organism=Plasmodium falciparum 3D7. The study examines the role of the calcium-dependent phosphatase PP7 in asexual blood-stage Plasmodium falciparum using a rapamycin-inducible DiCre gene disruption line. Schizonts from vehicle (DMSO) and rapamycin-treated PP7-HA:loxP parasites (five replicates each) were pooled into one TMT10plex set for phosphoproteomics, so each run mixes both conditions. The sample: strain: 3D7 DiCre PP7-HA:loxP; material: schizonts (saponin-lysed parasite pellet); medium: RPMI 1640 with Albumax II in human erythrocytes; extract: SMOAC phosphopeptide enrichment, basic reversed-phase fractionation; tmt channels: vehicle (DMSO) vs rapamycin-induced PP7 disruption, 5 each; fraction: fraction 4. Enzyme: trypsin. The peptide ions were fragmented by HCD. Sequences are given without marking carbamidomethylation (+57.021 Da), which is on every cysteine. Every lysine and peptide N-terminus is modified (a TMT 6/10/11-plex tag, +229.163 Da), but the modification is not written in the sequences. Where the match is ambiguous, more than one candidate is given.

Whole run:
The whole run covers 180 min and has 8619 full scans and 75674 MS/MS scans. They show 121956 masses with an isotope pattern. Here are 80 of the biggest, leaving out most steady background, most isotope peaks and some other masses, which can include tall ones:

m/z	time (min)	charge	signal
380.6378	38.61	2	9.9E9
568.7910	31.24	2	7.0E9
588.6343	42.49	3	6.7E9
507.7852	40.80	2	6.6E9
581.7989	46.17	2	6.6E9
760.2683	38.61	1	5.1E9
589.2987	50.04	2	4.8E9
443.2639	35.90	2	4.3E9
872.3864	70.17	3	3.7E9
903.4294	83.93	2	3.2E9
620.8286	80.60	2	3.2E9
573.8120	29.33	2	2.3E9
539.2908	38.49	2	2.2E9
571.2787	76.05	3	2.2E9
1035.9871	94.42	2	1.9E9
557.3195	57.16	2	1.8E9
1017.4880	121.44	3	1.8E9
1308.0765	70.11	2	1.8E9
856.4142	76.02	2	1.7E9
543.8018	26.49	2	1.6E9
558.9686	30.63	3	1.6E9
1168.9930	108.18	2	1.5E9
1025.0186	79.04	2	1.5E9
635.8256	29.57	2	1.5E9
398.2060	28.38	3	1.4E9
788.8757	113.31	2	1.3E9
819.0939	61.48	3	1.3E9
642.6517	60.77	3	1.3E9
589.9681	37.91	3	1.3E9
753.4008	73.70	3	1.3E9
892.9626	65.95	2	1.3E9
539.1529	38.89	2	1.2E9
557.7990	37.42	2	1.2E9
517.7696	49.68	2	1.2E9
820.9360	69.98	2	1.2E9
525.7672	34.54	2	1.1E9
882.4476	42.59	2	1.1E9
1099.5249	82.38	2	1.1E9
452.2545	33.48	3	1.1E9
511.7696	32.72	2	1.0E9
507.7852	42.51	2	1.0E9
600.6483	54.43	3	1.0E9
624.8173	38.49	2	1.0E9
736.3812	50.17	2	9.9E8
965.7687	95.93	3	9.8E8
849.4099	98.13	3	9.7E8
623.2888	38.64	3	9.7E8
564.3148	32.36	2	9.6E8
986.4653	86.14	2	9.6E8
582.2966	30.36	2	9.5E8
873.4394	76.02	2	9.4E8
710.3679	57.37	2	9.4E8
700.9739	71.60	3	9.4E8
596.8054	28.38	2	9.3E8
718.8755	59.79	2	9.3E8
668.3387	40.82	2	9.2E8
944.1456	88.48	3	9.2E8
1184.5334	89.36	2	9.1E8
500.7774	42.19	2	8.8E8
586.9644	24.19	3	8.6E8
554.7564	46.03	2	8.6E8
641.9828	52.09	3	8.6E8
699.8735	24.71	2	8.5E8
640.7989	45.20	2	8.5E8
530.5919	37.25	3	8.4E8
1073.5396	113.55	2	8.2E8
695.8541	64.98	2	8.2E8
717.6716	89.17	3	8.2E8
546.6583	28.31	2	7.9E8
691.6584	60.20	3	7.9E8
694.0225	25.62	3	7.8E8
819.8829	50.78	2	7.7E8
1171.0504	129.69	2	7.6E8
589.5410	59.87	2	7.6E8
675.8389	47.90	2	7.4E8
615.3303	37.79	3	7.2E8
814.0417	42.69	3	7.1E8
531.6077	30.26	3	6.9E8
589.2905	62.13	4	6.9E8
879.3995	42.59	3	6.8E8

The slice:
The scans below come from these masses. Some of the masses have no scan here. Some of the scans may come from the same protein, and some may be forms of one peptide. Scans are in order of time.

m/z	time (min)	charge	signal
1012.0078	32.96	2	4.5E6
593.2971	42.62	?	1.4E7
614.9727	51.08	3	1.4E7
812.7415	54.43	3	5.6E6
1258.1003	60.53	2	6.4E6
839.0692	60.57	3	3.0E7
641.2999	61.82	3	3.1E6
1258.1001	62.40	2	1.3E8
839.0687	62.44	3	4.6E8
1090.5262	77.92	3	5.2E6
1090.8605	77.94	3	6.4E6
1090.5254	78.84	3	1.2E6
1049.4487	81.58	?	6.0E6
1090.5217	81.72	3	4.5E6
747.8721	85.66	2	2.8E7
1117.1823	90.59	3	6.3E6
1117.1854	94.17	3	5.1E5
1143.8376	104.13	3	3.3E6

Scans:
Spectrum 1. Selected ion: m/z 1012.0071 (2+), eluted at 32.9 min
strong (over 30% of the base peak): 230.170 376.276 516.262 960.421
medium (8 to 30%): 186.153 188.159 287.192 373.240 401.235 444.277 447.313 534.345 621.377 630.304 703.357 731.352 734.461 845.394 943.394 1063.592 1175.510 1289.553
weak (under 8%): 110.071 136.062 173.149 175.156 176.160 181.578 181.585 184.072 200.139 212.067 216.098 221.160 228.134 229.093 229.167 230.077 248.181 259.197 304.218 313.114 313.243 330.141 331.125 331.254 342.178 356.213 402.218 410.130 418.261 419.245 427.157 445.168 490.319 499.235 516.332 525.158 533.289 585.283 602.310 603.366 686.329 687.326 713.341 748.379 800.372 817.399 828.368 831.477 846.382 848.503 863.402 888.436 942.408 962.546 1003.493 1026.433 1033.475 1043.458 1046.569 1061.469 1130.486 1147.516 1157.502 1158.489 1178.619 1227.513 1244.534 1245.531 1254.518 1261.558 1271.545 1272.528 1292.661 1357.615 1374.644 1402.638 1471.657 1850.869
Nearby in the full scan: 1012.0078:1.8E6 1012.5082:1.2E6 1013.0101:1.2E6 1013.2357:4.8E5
Peaks accounted for: 376.28 y1 +K; 447.31 y2 +A; 534.35 y3 +S; 621.38 y4 +S; 734.46 y5 +L; 848.50 y6 +N; 962.55 y7 +N; 1063.59 y8 +T; 1178.62 y9 +D; 1292.66 y10 +N; 287.19 b1 +G; 401.24 b2 +N; 516.26 b3 +D; 630.30 b4 +N; 731.35 b5 +T; 845.39 b6 +N; 960.42 b7 +D; 1061.47 b8 +T; 1175.51 b9 +N; 1289.55 b10 +N; 1402.64 b11 +L; 516.33 y3-H2O; 603.37 y4-H2O; 831.48 y6-NH3; 1046.57 y8-NH3; 499.24 b3-NH3; 713.34 b5-H2O; 828.37 b6-NH3; 942.41 b7-H2O; 943.39 b7-NH3; 1043.46 b8-H2O; 1157.50 b9-H2O; 1158.49 b9-NH3; 1271.55 b10-H2O; 1272.53 b10-NH3; 1471.66 b12-H2O; 259.20 a1; 373.24 a2; 602.31 a4; 703.36 a5; 817.40 a6; 1033.48 a8; 1147.52 a9; 1261.56 a10; 1374.64 a11; 1003.49 precursor-NH3++; 200.14 NL-CO internal; 216.10 NT internal; 228.13 NL internal; 229.09 NN internal; 230.08 ND internal; 313.11 DNT-H2O internal; 330.14 NTN internal; 331.13 DNT internal; 342.18 NNL internal; 445.17 NDNT internal; 230.17 tag ion
Top hit: GNDNTNDTNNLSSAK (99%)

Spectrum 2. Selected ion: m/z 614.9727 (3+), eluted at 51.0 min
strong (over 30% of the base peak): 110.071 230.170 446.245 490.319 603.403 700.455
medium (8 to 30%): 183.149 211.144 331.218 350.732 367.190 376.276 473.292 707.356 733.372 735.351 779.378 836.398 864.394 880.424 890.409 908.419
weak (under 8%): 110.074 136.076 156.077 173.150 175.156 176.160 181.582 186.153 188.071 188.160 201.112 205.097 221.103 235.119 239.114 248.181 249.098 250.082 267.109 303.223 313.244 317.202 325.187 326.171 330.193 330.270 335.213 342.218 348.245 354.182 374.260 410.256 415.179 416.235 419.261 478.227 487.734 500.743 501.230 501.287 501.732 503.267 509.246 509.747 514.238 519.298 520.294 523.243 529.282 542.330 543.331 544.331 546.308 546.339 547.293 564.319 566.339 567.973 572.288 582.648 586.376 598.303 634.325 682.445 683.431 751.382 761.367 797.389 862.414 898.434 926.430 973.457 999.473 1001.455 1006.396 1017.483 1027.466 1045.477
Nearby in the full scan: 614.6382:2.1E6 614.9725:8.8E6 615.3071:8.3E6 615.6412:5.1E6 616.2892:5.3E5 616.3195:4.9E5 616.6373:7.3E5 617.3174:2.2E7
Peaks accounted for: 376.28 y1 +K; 490.32 y2 +N; 603.40 y3 +L; 700.46 y4 +P; 350.73 y4++; 419.26 y5++ +H; 331.22 b1 +T; 446.25 b2 +N[Deamidated]; 547.29 b3 +T; 1006.40 b6 +S[Phospho]YE; 473.29 y2-NH3; 586.38 y3-NH3; 682.45 y4-H2O; 683.43 y4-NH3; 342.22 y4-NH3++; 529.28 b3-H2O; 779.38 b5-H3PO4; 908.42 b6-H3PO4; 1045.48 b7-H3PO4; 523.24 b7-H3PO4++; 303.22 a1; 519.30 a3; 183.15 PL-CO internal; 211.14 PL internal; 235.12 HP internal; 239.11 EH-CO internal; 249.10 EH-H2O internal; 267.11 EH internal; 325.19 PLN internal; 110.07 Imm-H; 136.08 Imm-Y; 230.17 tag ion
Top hit: TN[Deamidated]TS[Phospho]YEHPLNK (65%)

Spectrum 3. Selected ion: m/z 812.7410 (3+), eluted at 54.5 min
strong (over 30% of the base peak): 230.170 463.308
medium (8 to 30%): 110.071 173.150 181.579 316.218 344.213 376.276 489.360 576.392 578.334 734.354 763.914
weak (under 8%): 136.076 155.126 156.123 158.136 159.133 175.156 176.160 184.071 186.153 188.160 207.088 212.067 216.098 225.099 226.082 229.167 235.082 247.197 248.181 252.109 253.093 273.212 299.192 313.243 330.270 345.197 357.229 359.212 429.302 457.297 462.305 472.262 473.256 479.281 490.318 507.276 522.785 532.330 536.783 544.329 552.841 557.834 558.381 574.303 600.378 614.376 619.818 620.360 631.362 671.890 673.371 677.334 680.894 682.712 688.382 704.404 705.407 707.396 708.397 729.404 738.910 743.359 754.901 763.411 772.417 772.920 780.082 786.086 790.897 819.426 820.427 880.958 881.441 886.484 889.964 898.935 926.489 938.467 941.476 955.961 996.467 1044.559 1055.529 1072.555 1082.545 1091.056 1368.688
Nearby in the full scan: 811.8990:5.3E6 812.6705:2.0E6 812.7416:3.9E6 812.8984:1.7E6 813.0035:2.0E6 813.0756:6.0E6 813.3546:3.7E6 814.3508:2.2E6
Peaks accounted for: 376.28 y1 +K; 463.31 y2 +S; 344.21 b1 +N; 457.30 b2 +I; 544.33 b3 +S; 631.36 b4 +S; 688.38 b5 +G; 557.83 b7-H3PO4++; 614.38 b8-H3PO4++; 671.89 b9-H3PO4++; 729.40 b10-H3PO4++; 772.92 b11-H3PO4++; 880.96 b13-H3PO4++; 316.22 a1; 429.30 a2; 230.17 tag ion
Top hit: NISSGKS[Phospho]IDDSTDNSK via the M+1 peak (50%)

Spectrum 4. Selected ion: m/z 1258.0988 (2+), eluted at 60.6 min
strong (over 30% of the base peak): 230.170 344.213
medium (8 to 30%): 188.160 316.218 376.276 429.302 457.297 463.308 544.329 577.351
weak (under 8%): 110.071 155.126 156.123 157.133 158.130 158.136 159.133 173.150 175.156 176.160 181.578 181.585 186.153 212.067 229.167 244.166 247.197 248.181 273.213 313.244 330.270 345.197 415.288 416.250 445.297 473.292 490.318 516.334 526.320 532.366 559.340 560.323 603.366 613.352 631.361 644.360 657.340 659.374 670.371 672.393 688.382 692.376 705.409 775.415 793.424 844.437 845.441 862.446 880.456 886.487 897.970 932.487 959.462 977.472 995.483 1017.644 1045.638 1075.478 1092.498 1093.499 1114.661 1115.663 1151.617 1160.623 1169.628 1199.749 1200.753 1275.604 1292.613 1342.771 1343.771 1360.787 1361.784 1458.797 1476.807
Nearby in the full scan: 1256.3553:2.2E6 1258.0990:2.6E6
Peaks accounted for: 376.28 y1 +K; 463.31 y2 +S; 577.35 y3 +N; 692.38 y4 +D; 793.42 y5 +T; 344.21 b1 +N; 457.30 b2 +I; 544.33 b3 +S; 631.36 b4 +S; 688.38 b5 +G; 1045.64 b6 +K; 445.30 y2-H2O; 559.34 y3-H2O; 560.32 y3-NH3; 775.42 y5-H2O; 862.45 y6-H3PO4; 977.47 y7-H3PO4; 1092.50 y8-H3PO4; 526.32 b3-H2O; 613.35 b4-H2O; 670.37 b5-H2O; 1114.66 b7-H3PO4; 1342.77 b9-H3PO4; 316.22 a1; 429.30 a2; 516.33 a3; 603.37 a4; 1017.64 a6; 415.29 GK internal; 230.17 tag ion; 1093.50 y8-H3PO4 M+1; 1115.66 b7-H3PO4 M+1; 1343.77 b9-H3PO4 M+1
Top hit: NISSGKS[Phospho]IDDS[Phospho]TDNSK (90%); or NISSGKS[Phospho]IDDST[Phospho]DNSK (10%)
Positional isomers that this scan does not fully resolve.

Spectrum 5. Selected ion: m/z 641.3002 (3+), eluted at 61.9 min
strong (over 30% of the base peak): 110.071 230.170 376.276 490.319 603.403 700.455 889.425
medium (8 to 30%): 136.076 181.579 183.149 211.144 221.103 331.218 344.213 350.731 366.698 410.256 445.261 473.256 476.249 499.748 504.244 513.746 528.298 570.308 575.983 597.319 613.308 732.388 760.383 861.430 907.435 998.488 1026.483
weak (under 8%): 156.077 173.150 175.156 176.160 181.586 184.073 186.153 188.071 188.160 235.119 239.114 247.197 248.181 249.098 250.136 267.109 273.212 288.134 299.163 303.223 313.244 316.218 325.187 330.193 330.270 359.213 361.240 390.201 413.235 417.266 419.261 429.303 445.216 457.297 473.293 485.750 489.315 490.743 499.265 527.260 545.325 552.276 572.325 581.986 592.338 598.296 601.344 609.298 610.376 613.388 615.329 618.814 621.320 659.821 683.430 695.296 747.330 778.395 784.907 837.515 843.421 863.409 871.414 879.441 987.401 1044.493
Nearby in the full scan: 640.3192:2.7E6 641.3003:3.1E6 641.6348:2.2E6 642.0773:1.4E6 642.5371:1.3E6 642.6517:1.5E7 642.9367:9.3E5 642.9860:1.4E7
Peaks accounted for: 376.28 y1 +K; 490.32 y2 +N; 603.40 y3 +L; 700.46 y4 +P; 350.73 y4++; 837.52 y5 +H; 419.26 y5++; 331.22 b1 +T; 445.26 b2 +N; 473.29 y2-NH3; 683.43 y4-NH3; 528.30 b3-H3PO4; 615.33 b4-H3PO4; 695.30 b4-H2O; 987.40 b6-H3PO4; 303.22 a1; 417.27 a2; 183.15 PL-CO internal; 211.14 PL internal; 235.12 HP internal; 239.11 EH-CO internal; 249.10 EH-H2O internal; 267.11 EH internal; 325.19 PLN internal; 110.07 Imm-H; 136.08 Imm-Y; 230.17 tag ion
Top hit: TNT[Phospho]SY[Phospho]EHPLNK (70%); or TNTS[Phospho]Y[Phospho]EHPLNK (15%); or TNT[Phospho]S[Phospho]YEHPLNK (10%)
Positional isomers that this scan does not fully resolve.

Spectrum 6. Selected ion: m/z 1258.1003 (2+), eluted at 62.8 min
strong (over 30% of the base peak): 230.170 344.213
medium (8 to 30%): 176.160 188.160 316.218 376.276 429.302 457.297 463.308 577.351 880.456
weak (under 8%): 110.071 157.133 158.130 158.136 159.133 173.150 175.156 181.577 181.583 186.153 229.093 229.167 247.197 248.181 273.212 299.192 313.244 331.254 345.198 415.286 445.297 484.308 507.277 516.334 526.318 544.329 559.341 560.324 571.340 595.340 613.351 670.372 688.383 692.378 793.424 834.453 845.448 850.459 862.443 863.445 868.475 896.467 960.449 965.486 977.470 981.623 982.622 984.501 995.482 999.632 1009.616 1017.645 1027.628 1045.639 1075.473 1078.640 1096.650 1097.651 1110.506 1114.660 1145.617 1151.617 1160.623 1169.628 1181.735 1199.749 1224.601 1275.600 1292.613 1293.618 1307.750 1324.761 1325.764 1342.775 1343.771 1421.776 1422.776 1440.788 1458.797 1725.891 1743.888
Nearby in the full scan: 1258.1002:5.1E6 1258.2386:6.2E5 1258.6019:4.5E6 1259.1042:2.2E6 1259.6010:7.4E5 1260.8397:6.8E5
The same precursor as scan 4, but 2 min later. A modification may sit on another residue here, which would move the fragments between the two sites. Recurring here: that scan's b1, b2, b3, y1, y2, y3, y4 and y5.
Peaks accounted for: 376.28 y1 +K; 463.31 y2 +S; 577.35 y3 +N; 692.38 y4 +D; 793.42 y5 +T; 880.46 y6 +S; 995.48 y7 +D; 1110.51 y8 +D; 344.21 b1 +N; 457.30 b2 +I; 544.33 b3 +S; 1292.61 b7; 445.30 y2-H2O; 559.34 y3-H2O; 560.32 y3-NH3; 862.44 y6-H2O; 977.47 y7-H2O; 526.32 b3-H2O; 613.35 b4-H3PO4; 670.37 b5-H3PO4; 1027.63 b6-H3PO4; 316.22 a1; 429.30 a2; 516.33 a3; 415.29 GK internal; 230.17 tag ion; 863.45 y6-H2O M+1; 1293.62 b7 M+1
Top hit: NISS[Phospho]GKS[Phospho]IDDSTDNSK (90%)

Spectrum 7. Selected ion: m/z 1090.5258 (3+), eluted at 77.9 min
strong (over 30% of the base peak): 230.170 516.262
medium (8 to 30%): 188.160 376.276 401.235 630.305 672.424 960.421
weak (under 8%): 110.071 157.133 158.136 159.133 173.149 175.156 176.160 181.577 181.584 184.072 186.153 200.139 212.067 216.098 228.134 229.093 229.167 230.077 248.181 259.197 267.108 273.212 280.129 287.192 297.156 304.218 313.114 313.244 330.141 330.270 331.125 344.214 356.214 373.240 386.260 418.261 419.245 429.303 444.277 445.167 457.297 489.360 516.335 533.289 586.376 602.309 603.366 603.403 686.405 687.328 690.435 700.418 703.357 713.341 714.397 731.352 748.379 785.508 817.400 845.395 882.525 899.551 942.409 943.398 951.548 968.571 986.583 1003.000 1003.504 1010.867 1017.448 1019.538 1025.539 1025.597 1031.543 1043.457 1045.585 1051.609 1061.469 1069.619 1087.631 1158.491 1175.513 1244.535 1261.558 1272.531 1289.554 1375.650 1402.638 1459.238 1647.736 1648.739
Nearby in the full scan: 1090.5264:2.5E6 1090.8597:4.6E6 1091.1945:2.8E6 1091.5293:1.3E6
Peaks accounted for: 376.28 y1 +K; 489.36 y2 +L; 603.40 y3 +N; 287.19 b1 +G; 401.24 b2 +N; 516.26 b3 +D; 630.31 b4 +N; 731.35 b5 +T; 845.40 b6 +N; 960.42 b7 +D; 1061.47 b8 +T; 1175.51 b9 +N; 1289.55 b10 +N; 1402.64 b11 +L; 586.38 y3-NH3; 672.42 y4-H3PO4; 785.51 y5-H3PO4; 899.55 y6-H3PO4; 986.58 y7-H3PO4; 1087.63 y8-H3PO4; 713.34 b5-H2O; 942.41 b7-H2O; 943.40 b7-NH3; 1043.46 b8-H2O; 1158.49 b9-NH3; 1272.53 b10-NH3; 259.20 a1; 373.24 a2; 602.31 a4; 703.36 a5; 817.40 a6; 1261.56 a10; 200.14 NL-CO internal; 216.10 NT internal; 228.13 NL internal; 229.09 NN internal; 230.08 ND internal; 313.11 DNT-H2O internal; 330.14 NTN internal; 331.13 DNT internal; 429.30 AK internal; 445.17 NDNT internal; 516.34 SAK internal; 230.17 tag ion
Top hit: GNDNTNDTNNLS[Phospho]SAKTSNIS[Phospho]NLK (40%); or GNDNTNDTNNLSS[Phospho]AKTSNIS[Phospho]NLK (30%); or GNDNTNDTNNLSSAKT[Phospho]SNIS[Phospho]NLK (15%)
Positional isomers that this scan does not fully resolve.

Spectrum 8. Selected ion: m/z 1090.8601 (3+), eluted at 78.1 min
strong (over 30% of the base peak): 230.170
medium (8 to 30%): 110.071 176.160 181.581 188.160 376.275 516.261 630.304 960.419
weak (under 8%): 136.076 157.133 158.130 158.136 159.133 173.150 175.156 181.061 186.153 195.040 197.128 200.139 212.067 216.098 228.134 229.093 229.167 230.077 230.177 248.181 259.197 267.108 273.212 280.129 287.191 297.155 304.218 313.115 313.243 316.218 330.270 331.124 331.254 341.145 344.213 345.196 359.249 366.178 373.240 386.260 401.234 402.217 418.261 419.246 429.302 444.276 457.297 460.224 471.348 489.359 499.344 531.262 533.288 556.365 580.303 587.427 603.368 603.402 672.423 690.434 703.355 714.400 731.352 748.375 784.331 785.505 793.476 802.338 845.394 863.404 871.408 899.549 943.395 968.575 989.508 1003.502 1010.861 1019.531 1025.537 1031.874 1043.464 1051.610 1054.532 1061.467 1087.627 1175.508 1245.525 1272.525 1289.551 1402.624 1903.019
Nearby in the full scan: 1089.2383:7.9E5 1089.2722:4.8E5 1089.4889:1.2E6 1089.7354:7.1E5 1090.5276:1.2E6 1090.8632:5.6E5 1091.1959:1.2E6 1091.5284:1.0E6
Peaks accounted for: 376.28 y1 +K; 489.36 y2 +L; 603.40 y3 +N; 287.19 b1 +G; 401.23 b2 +N; 516.26 b3 +D; 630.30 b4 +N; 731.35 b5 +T; 845.39 b6 +N; 960.42 b7 +D; 1061.47 b8 +T; 1175.51 b9 +N; 1289.55 b10 +N; 359.25 y1-NH3; 471.35 y2-H2O; 672.42 y4-H3PO4; 785.51 y5-H3PO4; 899.55 y6-H3PO4; 1087.63 y8-H3PO4; 943.40 b7-NH3; 1043.46 b8-H2O; 1272.53 b10-NH3; 259.20 a1; 373.24 a2; 703.36 a5; 313.12 DNT-H2O internal; 331.12 DNT internal; 230.17 tag ion
Top hit: GNDNTNDTNNLS[Phospho]SAKTSNIS[Phospho]NLK via the M+1 peak (40%); or GNDNTNDTNNLSS[Phospho]AKTSNIS[Phospho]NLK via the M+1 peak (30%); or GNDNTNDTNNLS[Phospho]SAKTS[Phospho]NISNLK via the M+1 peak (5%); or GNDNTNDTNNLSS[Phospho]AKTS[Phospho]NISNLK via the M+1 peak (5%)
Positional isomers that this scan does not fully resolve.

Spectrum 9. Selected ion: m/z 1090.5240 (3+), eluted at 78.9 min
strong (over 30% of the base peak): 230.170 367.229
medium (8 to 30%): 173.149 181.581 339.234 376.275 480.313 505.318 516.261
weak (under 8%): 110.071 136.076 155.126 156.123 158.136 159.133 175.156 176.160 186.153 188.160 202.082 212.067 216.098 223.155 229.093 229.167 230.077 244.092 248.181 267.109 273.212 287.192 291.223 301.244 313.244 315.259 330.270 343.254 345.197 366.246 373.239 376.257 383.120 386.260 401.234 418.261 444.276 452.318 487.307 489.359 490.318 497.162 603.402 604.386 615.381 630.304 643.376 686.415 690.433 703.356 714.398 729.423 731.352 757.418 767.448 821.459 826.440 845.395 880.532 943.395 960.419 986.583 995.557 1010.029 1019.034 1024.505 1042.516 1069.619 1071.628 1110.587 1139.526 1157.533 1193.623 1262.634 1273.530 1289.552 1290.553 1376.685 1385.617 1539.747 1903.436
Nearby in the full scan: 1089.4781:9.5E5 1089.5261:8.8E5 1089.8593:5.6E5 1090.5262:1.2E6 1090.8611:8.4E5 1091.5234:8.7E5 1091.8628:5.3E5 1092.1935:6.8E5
Peaks accounted for: 376.28 y1 +K; 489.36 y2 +L; 603.40 y3 +N; 690.43 y4 +S; 287.19 b1 +G; 401.23 b2 +N; 516.26 b3 +D; 630.30 b4 +N; 731.35 b5 +T; 845.40 b6 +N; 960.42 b7 +D; 1289.55 b10 +TNN; 986.58 y7-H3PO4; 943.40 b7-NH3; 1385.62 b11-NH3; 373.24 a2; 703.36 a5; 230.17 tag ion; 1290.55 b10 M+1
Top hit: GNDNTNDTNNLS[Phospho]SAKTS[Phospho]NISNLK (30%); or GNDNTNDTNNLSS[Phospho]AKTS[Phospho]NISNLK (30%); or GNDNTNDTNNLSSAKT[Phospho]S[Phospho]NISNLK (25%)
Positional isomers that this scan does not fully resolve.

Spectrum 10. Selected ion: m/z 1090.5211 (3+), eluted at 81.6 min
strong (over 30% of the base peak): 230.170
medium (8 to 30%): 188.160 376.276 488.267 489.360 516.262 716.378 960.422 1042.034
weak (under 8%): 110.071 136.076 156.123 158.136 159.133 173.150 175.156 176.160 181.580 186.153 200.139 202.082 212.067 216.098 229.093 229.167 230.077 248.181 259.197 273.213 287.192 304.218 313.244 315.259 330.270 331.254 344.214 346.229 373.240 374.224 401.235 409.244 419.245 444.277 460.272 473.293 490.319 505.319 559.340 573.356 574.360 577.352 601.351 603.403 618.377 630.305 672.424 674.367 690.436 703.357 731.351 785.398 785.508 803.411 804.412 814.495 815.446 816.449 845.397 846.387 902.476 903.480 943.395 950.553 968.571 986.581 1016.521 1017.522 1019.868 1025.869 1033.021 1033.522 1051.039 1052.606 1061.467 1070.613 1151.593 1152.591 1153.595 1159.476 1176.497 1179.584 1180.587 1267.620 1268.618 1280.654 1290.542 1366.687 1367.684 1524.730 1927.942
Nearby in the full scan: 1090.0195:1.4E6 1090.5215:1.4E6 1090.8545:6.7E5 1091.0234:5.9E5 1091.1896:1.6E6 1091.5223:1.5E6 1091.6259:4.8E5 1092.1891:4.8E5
Peaks accounted for: 376.28 y1 +K; 489.36 y2 +L; 603.40 y3 +N; 690.44 y4 +S; 287.19 b1 +G; 401.24 b2 +N; 516.26 b3 +D; 630.31 b4 +N; 731.35 b5 +T; 845.40 b6 +N; 960.42 b7 +D; 1061.47 b8 +T; 672.42 y4-H2O; 785.51 y5-H2O; 986.58 y7-H3PO4; 943.40 b7-NH3; 259.20 a1; 373.24 a2; 488.27 a3; 703.36 a5; 230.17 tag ion
Top hit: GNDNTNDTNNLSS[Phospho]AKTS[Phospho]NISNLK (20%); or GNDNTNDTNNLSSAKT[Phospho]S[Phospho]NISNLK (20%); or GNDNTNDTNNLS[Phospho]SAKTS[Phospho]NISNLK (20%); or GNDNTNDTNNLSS[Phospho]AKTSNIS[Phospho]NLK (5%)
Positional isomers that this scan does not fully resolve.

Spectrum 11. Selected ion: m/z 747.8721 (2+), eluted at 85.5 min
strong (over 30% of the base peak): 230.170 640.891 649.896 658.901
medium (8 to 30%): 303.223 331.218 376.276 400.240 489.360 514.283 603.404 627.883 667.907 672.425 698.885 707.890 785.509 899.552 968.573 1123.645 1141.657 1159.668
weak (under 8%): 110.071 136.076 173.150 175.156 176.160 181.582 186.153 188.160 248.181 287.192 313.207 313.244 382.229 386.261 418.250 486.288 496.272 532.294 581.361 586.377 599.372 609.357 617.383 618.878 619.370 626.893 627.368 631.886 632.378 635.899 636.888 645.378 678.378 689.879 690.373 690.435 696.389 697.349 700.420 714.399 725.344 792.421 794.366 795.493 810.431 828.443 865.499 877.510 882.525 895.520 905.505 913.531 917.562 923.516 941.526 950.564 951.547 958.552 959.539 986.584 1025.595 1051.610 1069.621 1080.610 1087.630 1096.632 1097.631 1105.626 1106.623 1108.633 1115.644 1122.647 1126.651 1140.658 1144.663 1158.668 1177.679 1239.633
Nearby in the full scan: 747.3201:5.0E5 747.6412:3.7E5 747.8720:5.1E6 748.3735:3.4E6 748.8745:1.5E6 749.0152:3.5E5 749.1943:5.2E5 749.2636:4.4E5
Peaks accounted for: 376.28 y1 +K; 489.36 y2 +L; 603.40 y3 +N; 331.22 b1 +T; 725.34 b4 +S[Phospho]NI; 586.38 y3-NH3; 672.43 y4-H3PO4; 785.51 y5-H3PO4; 899.55 y6-H3PO4; 400.24 b2-H3PO4; 514.28 b3-H3PO4; 627.37 b4-H3PO4; 794.37 b5-H3PO4; 303.22 a1; 697.35 a4; 698.89 precursor-H3PO4++; 230.17 tag ion
Top hit: TS[Phospho]NIS[Phospho]NLK (85%); or T[Phospho]SNIS[Phospho]NLK (15%)
Positional isomers that this scan does not fully resolve.

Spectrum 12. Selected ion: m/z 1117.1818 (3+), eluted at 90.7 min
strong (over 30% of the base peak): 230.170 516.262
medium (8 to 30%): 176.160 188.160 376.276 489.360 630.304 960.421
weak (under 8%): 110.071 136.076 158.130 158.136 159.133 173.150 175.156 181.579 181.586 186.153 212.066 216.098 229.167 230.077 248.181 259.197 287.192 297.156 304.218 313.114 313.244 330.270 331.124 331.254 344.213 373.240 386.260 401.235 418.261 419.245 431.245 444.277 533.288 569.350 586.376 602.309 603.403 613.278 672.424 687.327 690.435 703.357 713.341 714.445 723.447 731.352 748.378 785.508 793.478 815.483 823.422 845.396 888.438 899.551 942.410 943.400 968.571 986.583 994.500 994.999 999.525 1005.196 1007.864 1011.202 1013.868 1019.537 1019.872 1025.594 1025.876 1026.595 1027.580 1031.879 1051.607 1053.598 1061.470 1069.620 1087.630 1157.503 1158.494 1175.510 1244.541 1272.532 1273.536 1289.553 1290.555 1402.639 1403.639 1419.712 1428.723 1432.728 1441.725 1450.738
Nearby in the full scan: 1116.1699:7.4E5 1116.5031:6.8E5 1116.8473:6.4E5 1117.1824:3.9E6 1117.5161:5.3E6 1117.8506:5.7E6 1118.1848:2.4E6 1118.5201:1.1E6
Compared with scan 11, this peptide measures about 1854.79 Da heavier. Shared peaks include that scan's y1, y2 and y3.
Peaks accounted for: 376.28 y1 +K; 489.36 y2 +L; 603.40 y3 +N; 287.19 b1 +G; 401.24 b2 +N; 516.26 b3 +D; 630.30 b4 +N; 731.35 b5 +T; 845.40 b6 +N; 960.42 b7 +D; 1061.47 b8 +T; 1175.51 b9 +N; 1289.55 b10 +N; 1402.64 b11 +L; 586.38 y3-NH3; 672.42 y4-H3PO4; 785.51 y5-H3PO4; 899.55 y6-H3PO4; 986.58 y7-H3PO4; 1087.63 y8-H3PO4; 613.28 b4-NH3; 713.34 b5-H2O; 942.41 b7-H2O; 943.40 b7-NH3; 1157.50 b9-H2O; 1158.49 b9-NH3; 1272.53 b10-NH3; 259.20 a1; 373.24 a2; 602.31 a4; 703.36 a5; 216.10 NT internal; 230.08 ND internal; 313.11 DNT-H2O internal; 331.12 DNT internal; 230.17 tag ion; 1273.54 b10-NH3 M+1; 1290.56 b10 M+1; 1403.64 b11 M+1
Top hit: GNDNTNDTNNLS[Phospho]S[Phospho]AKTSNIS[Phospho]NLK (80%); or GNDNTNDTNNLS[Phospho]S[Phospho]AKTS[Phospho]NISNLK (5%)
Positional isomers that this scan does not fully resolve.

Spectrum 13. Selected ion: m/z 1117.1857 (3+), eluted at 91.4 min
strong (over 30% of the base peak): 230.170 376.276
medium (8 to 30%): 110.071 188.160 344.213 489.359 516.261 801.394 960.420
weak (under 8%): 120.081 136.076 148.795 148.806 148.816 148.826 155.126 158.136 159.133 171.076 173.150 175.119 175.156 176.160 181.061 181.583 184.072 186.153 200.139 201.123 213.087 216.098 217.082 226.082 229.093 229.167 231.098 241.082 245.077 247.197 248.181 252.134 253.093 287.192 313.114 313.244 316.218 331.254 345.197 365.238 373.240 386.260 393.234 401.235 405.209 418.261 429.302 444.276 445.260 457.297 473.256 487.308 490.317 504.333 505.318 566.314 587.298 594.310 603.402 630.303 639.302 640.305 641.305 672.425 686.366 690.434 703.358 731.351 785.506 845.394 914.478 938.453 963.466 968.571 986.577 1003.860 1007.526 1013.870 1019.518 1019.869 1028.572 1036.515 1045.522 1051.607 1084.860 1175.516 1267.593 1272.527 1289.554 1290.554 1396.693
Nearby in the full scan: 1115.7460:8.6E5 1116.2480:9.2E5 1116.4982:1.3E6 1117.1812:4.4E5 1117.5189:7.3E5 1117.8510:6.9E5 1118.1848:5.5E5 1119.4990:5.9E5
Peaks accounted for: 376.28 y1 +K; 489.36 y2 +L; 603.40 y3 +N; 690.43 y4 +S; 287.19 b1 +G; 401.24 b2 +N; 516.26 b3 +D; 630.30 b4 +N; 731.35 b5 +T; 845.39 b6 +N; 960.42 b7 +D; 1175.52 b9 +TN; 1289.55 b10 +N; 672.43 y4-H2O; 785.51 y5-H2O; 986.58 y7-H3PO4; 1272.53 b10-NH3; 373.24 a2; 703.36 a5; 230.17 tag ion; 1290.55 b10 M+1
Top hit: GNDNTNDTNNLS[Phospho]S[Phospho]AKTS[Phospho]NISNLK (25%); or GNDNTNDTNNLS[Phospho]SAKT[Phospho]S[Phospho]NISNLK (20%); or GNDNTNDTNNLSS[Phospho]AKT[Phospho]S[Phospho]NISNLK (15%); or GNDNTNDTNNLS[Phospho]S[Phospho]AKTSNIS[Phospho]NLK (10%)
Positional isomers that this scan does not fully resolve.

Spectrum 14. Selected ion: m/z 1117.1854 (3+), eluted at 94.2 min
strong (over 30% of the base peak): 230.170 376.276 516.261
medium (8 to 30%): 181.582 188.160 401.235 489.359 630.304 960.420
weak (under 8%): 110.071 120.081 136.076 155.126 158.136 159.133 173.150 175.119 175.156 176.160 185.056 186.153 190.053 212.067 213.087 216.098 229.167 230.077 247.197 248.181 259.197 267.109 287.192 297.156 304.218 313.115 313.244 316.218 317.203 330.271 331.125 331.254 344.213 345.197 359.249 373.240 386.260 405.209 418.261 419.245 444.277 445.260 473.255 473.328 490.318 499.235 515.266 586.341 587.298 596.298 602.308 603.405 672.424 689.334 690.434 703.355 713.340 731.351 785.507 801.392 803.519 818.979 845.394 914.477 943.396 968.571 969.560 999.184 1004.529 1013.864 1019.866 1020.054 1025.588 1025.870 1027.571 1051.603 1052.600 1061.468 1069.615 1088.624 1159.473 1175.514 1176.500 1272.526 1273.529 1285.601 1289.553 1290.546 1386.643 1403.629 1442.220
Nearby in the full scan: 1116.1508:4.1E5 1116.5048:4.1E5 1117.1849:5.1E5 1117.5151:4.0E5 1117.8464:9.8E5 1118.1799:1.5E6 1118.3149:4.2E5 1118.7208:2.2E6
Peaks accounted for: 376.28 y1 +K; 489.36 y2 +L; 603.41 y3 +N; 690.43 y4 +S; 803.52 y5 +I; 287.19 b1 +G; 401.24 b2 +N; 516.26 b3 +D; 630.30 b4 +N; 731.35 b5 +T; 845.39 b6 +N; 960.42 b7 +D; 1061.47 b8 +T; 1175.51 b9 +N; 1289.55 b10 +N; 359.25 y1-NH3; 672.42 y4-H2O; 785.51 y5-H2O; 499.24 b3-NH3; 713.34 b5-H2O; 943.40 b7-NH3; 1272.53 b10-NH3; 259.20 a1; 373.24 a2; 602.31 a4; 703.36 a5; 313.12 DNT-H2O internal; 331.13 DNT internal; 596.30 S[Phospho]AK internal; 230.17 tag ion; 1273.53 b10-NH3 M+1
Top hit: GNDNTNDTNNLS[Phospho]S[Phospho]AKTS[Phospho]NISNLK (20%); or GNDNTNDTNNLS[Phospho]SAKT[Phospho]S[Phospho]NISNLK (20%); or GNDNTNDTNNLSS[Phospho]AKT[Phospho]S[Phospho]NISNLK (15%); or GNDNTNDTNNLS[Phospho]S[Phospho]AKT[Phospho]SNISNLK (15%)
Positional isomers that this scan does not fully resolve.

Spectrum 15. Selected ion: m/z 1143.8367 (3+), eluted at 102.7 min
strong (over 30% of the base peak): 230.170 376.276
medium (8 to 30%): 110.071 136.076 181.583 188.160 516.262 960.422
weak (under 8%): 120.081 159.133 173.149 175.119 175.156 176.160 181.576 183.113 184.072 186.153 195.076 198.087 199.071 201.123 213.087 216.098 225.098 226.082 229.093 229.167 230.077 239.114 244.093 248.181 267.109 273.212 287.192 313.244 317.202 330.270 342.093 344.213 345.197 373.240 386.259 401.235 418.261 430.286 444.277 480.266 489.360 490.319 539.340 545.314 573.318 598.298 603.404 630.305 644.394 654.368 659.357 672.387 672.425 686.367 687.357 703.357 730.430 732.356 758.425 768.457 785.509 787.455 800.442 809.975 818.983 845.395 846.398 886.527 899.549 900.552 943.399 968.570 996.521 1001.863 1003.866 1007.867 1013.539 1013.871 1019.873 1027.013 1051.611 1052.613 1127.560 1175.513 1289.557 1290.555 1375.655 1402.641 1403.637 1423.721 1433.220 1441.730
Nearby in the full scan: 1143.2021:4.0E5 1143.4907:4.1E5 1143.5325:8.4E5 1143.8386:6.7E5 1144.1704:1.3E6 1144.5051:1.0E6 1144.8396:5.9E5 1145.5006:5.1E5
Peaks accounted for: 376.28 y1 +K; 489.36 y2 +L; 603.40 y3 +N; 287.19 b1 +G; 401.24 b2 +N; 516.26 b3 +D; 630.31 b4 +N; 845.40 b6 +TN; 960.42 b7 +D; 1175.51 b9 +TN; 1289.56 b10 +N; 1402.64 b11 +L; 672.43 y4-H3PO4; 785.51 y5-H3PO4; 899.55 y6-H3PO4; 943.40 b7-NH3; 373.24 a2; 230.17 tag ion; 1290.56 b10 M+1; 1403.64 b11 M+1
Top hit: GNDNTNDTNNLS[Phospho]S[Phospho]AKTS[Phospho]NIS[Phospho]NLK (35%); or GNDNTNDTNNLSS[Phospho]AKT[Phospho]S[Phospho]NIS[Phospho]NLK (25%); or GNDNTNDTNNLS[Phospho]SAKT[Phospho]S[Phospho]NIS[Phospho]NLK (20%); or GNDNTNDTNNLS[Phospho]S[Phospho]AKT[Phospho]SNIS[Phospho]NLK (15%)
Positional isomers that this scan does not fully resolve.

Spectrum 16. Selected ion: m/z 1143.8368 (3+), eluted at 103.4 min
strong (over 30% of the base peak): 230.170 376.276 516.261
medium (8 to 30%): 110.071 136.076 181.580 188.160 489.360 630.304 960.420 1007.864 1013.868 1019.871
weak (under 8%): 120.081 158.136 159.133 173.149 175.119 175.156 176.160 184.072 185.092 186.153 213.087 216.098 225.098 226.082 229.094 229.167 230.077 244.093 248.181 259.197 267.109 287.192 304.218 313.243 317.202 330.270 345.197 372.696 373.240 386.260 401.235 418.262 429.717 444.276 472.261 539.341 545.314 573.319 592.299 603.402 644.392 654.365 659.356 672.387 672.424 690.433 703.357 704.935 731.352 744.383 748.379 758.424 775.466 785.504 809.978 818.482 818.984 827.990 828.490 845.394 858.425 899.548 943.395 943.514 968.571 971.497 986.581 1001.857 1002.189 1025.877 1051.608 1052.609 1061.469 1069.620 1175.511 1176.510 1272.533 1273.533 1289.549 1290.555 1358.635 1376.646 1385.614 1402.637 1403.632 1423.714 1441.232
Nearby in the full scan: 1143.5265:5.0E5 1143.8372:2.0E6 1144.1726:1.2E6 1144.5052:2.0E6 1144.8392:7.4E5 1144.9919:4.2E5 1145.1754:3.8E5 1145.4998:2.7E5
Against scan 11, the neutral mass is about 1934.76 Da heavier. Shared peaks include that scan's y1, y2 and y3.
Peaks accounted for: 376.28 y1 +K; 489.36 y2 +L; 603.40 y3 +N; 287.19 b1 +G; 401.24 b2 +N; 516.26 b3 +D; 630.30 b4 +N; 731.35 b5 +T; 845.39 b6 +N; 960.42 b7 +D; 1061.47 b8 +T; 1175.51 b9 +N; 1289.55 b10 +N; 1402.64 b11 +L; 672.42 y4-H3PO4; 785.50 y5-H3PO4; 899.55 y6-H3PO4; 986.58 y7-H3PO4; 1176.51 y15-NH3++; 943.40 b7-NH3; 1272.53 b10-NH3; 1385.61 b11-NH3; 259.20 a1; 373.24 a2; 703.36 a5; 230.17 tag ion; 1273.53 b10-NH3 M+1; 1290.56 b10 M+1; 1403.63 b11 M+1
Top hit: GNDNTNDTNNLS[Phospho]S[Phospho]AKT[Phospho]SNIS[Phospho]NLK (65%); or GNDNTNDTNNLS[Phospho]S[Phospho]AKTS[Phospho]NIS[Phospho]NLK (10%); or GNDNTNDTNNLS[Phospho]SAKT[Phospho]S[Phospho]NIS[Phospho]NLK (5%); or GNDNTNDTNNLS[Phospho]S[Phospho]AKT[Phospho]S[Phospho]NISNLK (5%)
Positional isomers that this scan does not fully resolve.

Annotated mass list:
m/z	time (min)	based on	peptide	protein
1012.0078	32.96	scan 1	GNDNTNDTNNLSSAK	Major facilitator superfamily-related transporter, putative (C6KSY4)
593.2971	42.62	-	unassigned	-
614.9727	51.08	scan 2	TN[Deamidated]TS[Phospho]YEHPLNK (uncertain)	Major facilitator superfamily-related transporter, putative (C6KSY4), if the peptide is right
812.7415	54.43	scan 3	NISSGKS[Phospho]IDDSTDNSK via the M+1 peak (only a guess)	Major facilitator superfamily-related transporter, putative (C6KSY4), if the peptide is right
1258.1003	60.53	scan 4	NISSGKS[Phospho]IDDS[Phospho]TDNSK (site uncertain)	Major facilitator superfamily-related transporter, putative (C6KSY4)
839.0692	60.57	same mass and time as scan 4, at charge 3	NISSGKS[Phospho]IDDS[Phospho]TDNSK (site uncertain)	Major facilitator superfamily-related transporter, putative (C6KSY4)
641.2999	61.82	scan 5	TNT[Phospho]SY[Phospho]EHPLNK (site uncertain)	Major facilitator superfamily-related transporter, putative (C6KSY4)
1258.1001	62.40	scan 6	NISS[Phospho]GKS[Phospho]IDDSTDNSK	Major facilitator superfamily-related transporter, putative (C6KSY4)
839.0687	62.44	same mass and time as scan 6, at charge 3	NISS[Phospho]GKS[Phospho]IDDSTDNSK	Major facilitator superfamily-related transporter, putative (C6KSY4)
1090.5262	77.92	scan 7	GNDNTNDTNNLS[Phospho]SAKTSNIS[Phospho]NLK (site uncertain)	Major facilitator superfamily-related transporter, putative (C6KSY4)
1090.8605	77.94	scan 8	GNDNTNDTNNLS[Phospho]SAKTSNIS[Phospho]NLK via the M+1 peak (site uncertain)	Major facilitator superfamily-related transporter, putative (C6KSY4)
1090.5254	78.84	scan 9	GNDNTNDTNNLS[Phospho]SAKTS[Phospho]NISNLK (only a guess)	Major facilitator superfamily-related transporter, putative (C6KSY4), if the peptide is right
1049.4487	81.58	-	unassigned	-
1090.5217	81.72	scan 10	GNDNTNDTNNLSS[Phospho]AKTS[Phospho]NISNLK (only a guess)	Major facilitator superfamily-related transporter, putative (C6KSY4), if the peptide is right
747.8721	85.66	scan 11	TS[Phospho]NIS[Phospho]NLK (site uncertain)	Major facilitator superfamily-related transporter, putative (C6KSY4)
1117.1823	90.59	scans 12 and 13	GNDNTNDTNNLS[Phospho]S[Phospho]AKTSNIS[Phospho]NLK (site uncertain)	Major facilitator superfamily-related transporter, putative (C6KSY4)
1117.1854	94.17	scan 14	GNDNTNDTNNLS[Phospho]S[Phospho]AKTS[Phospho]NISNLK (only a guess)	Major facilitator superfamily-related transporter, putative (C6KSY4), if the peptide is right
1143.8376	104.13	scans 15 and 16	GNDNTNDTNNLS[Phospho]S[Phospho]AKT[Phospho]SNIS[Phospho]NLK (site uncertain)	Major facilitator superfamily-related transporter, putative (C6KSY4)

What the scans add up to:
- Scans 1, 4, 5, 6, 7, 8, 11, 12, 15 and 16: 5 peptides of Major facilitator superfamily-related transporter, putative (PF3D7_0614300, C6KSY4). These scans cover residues 395-444 of its 853 residues. Scans 2, 3, 9, 10, 13 and 14 may belong here too.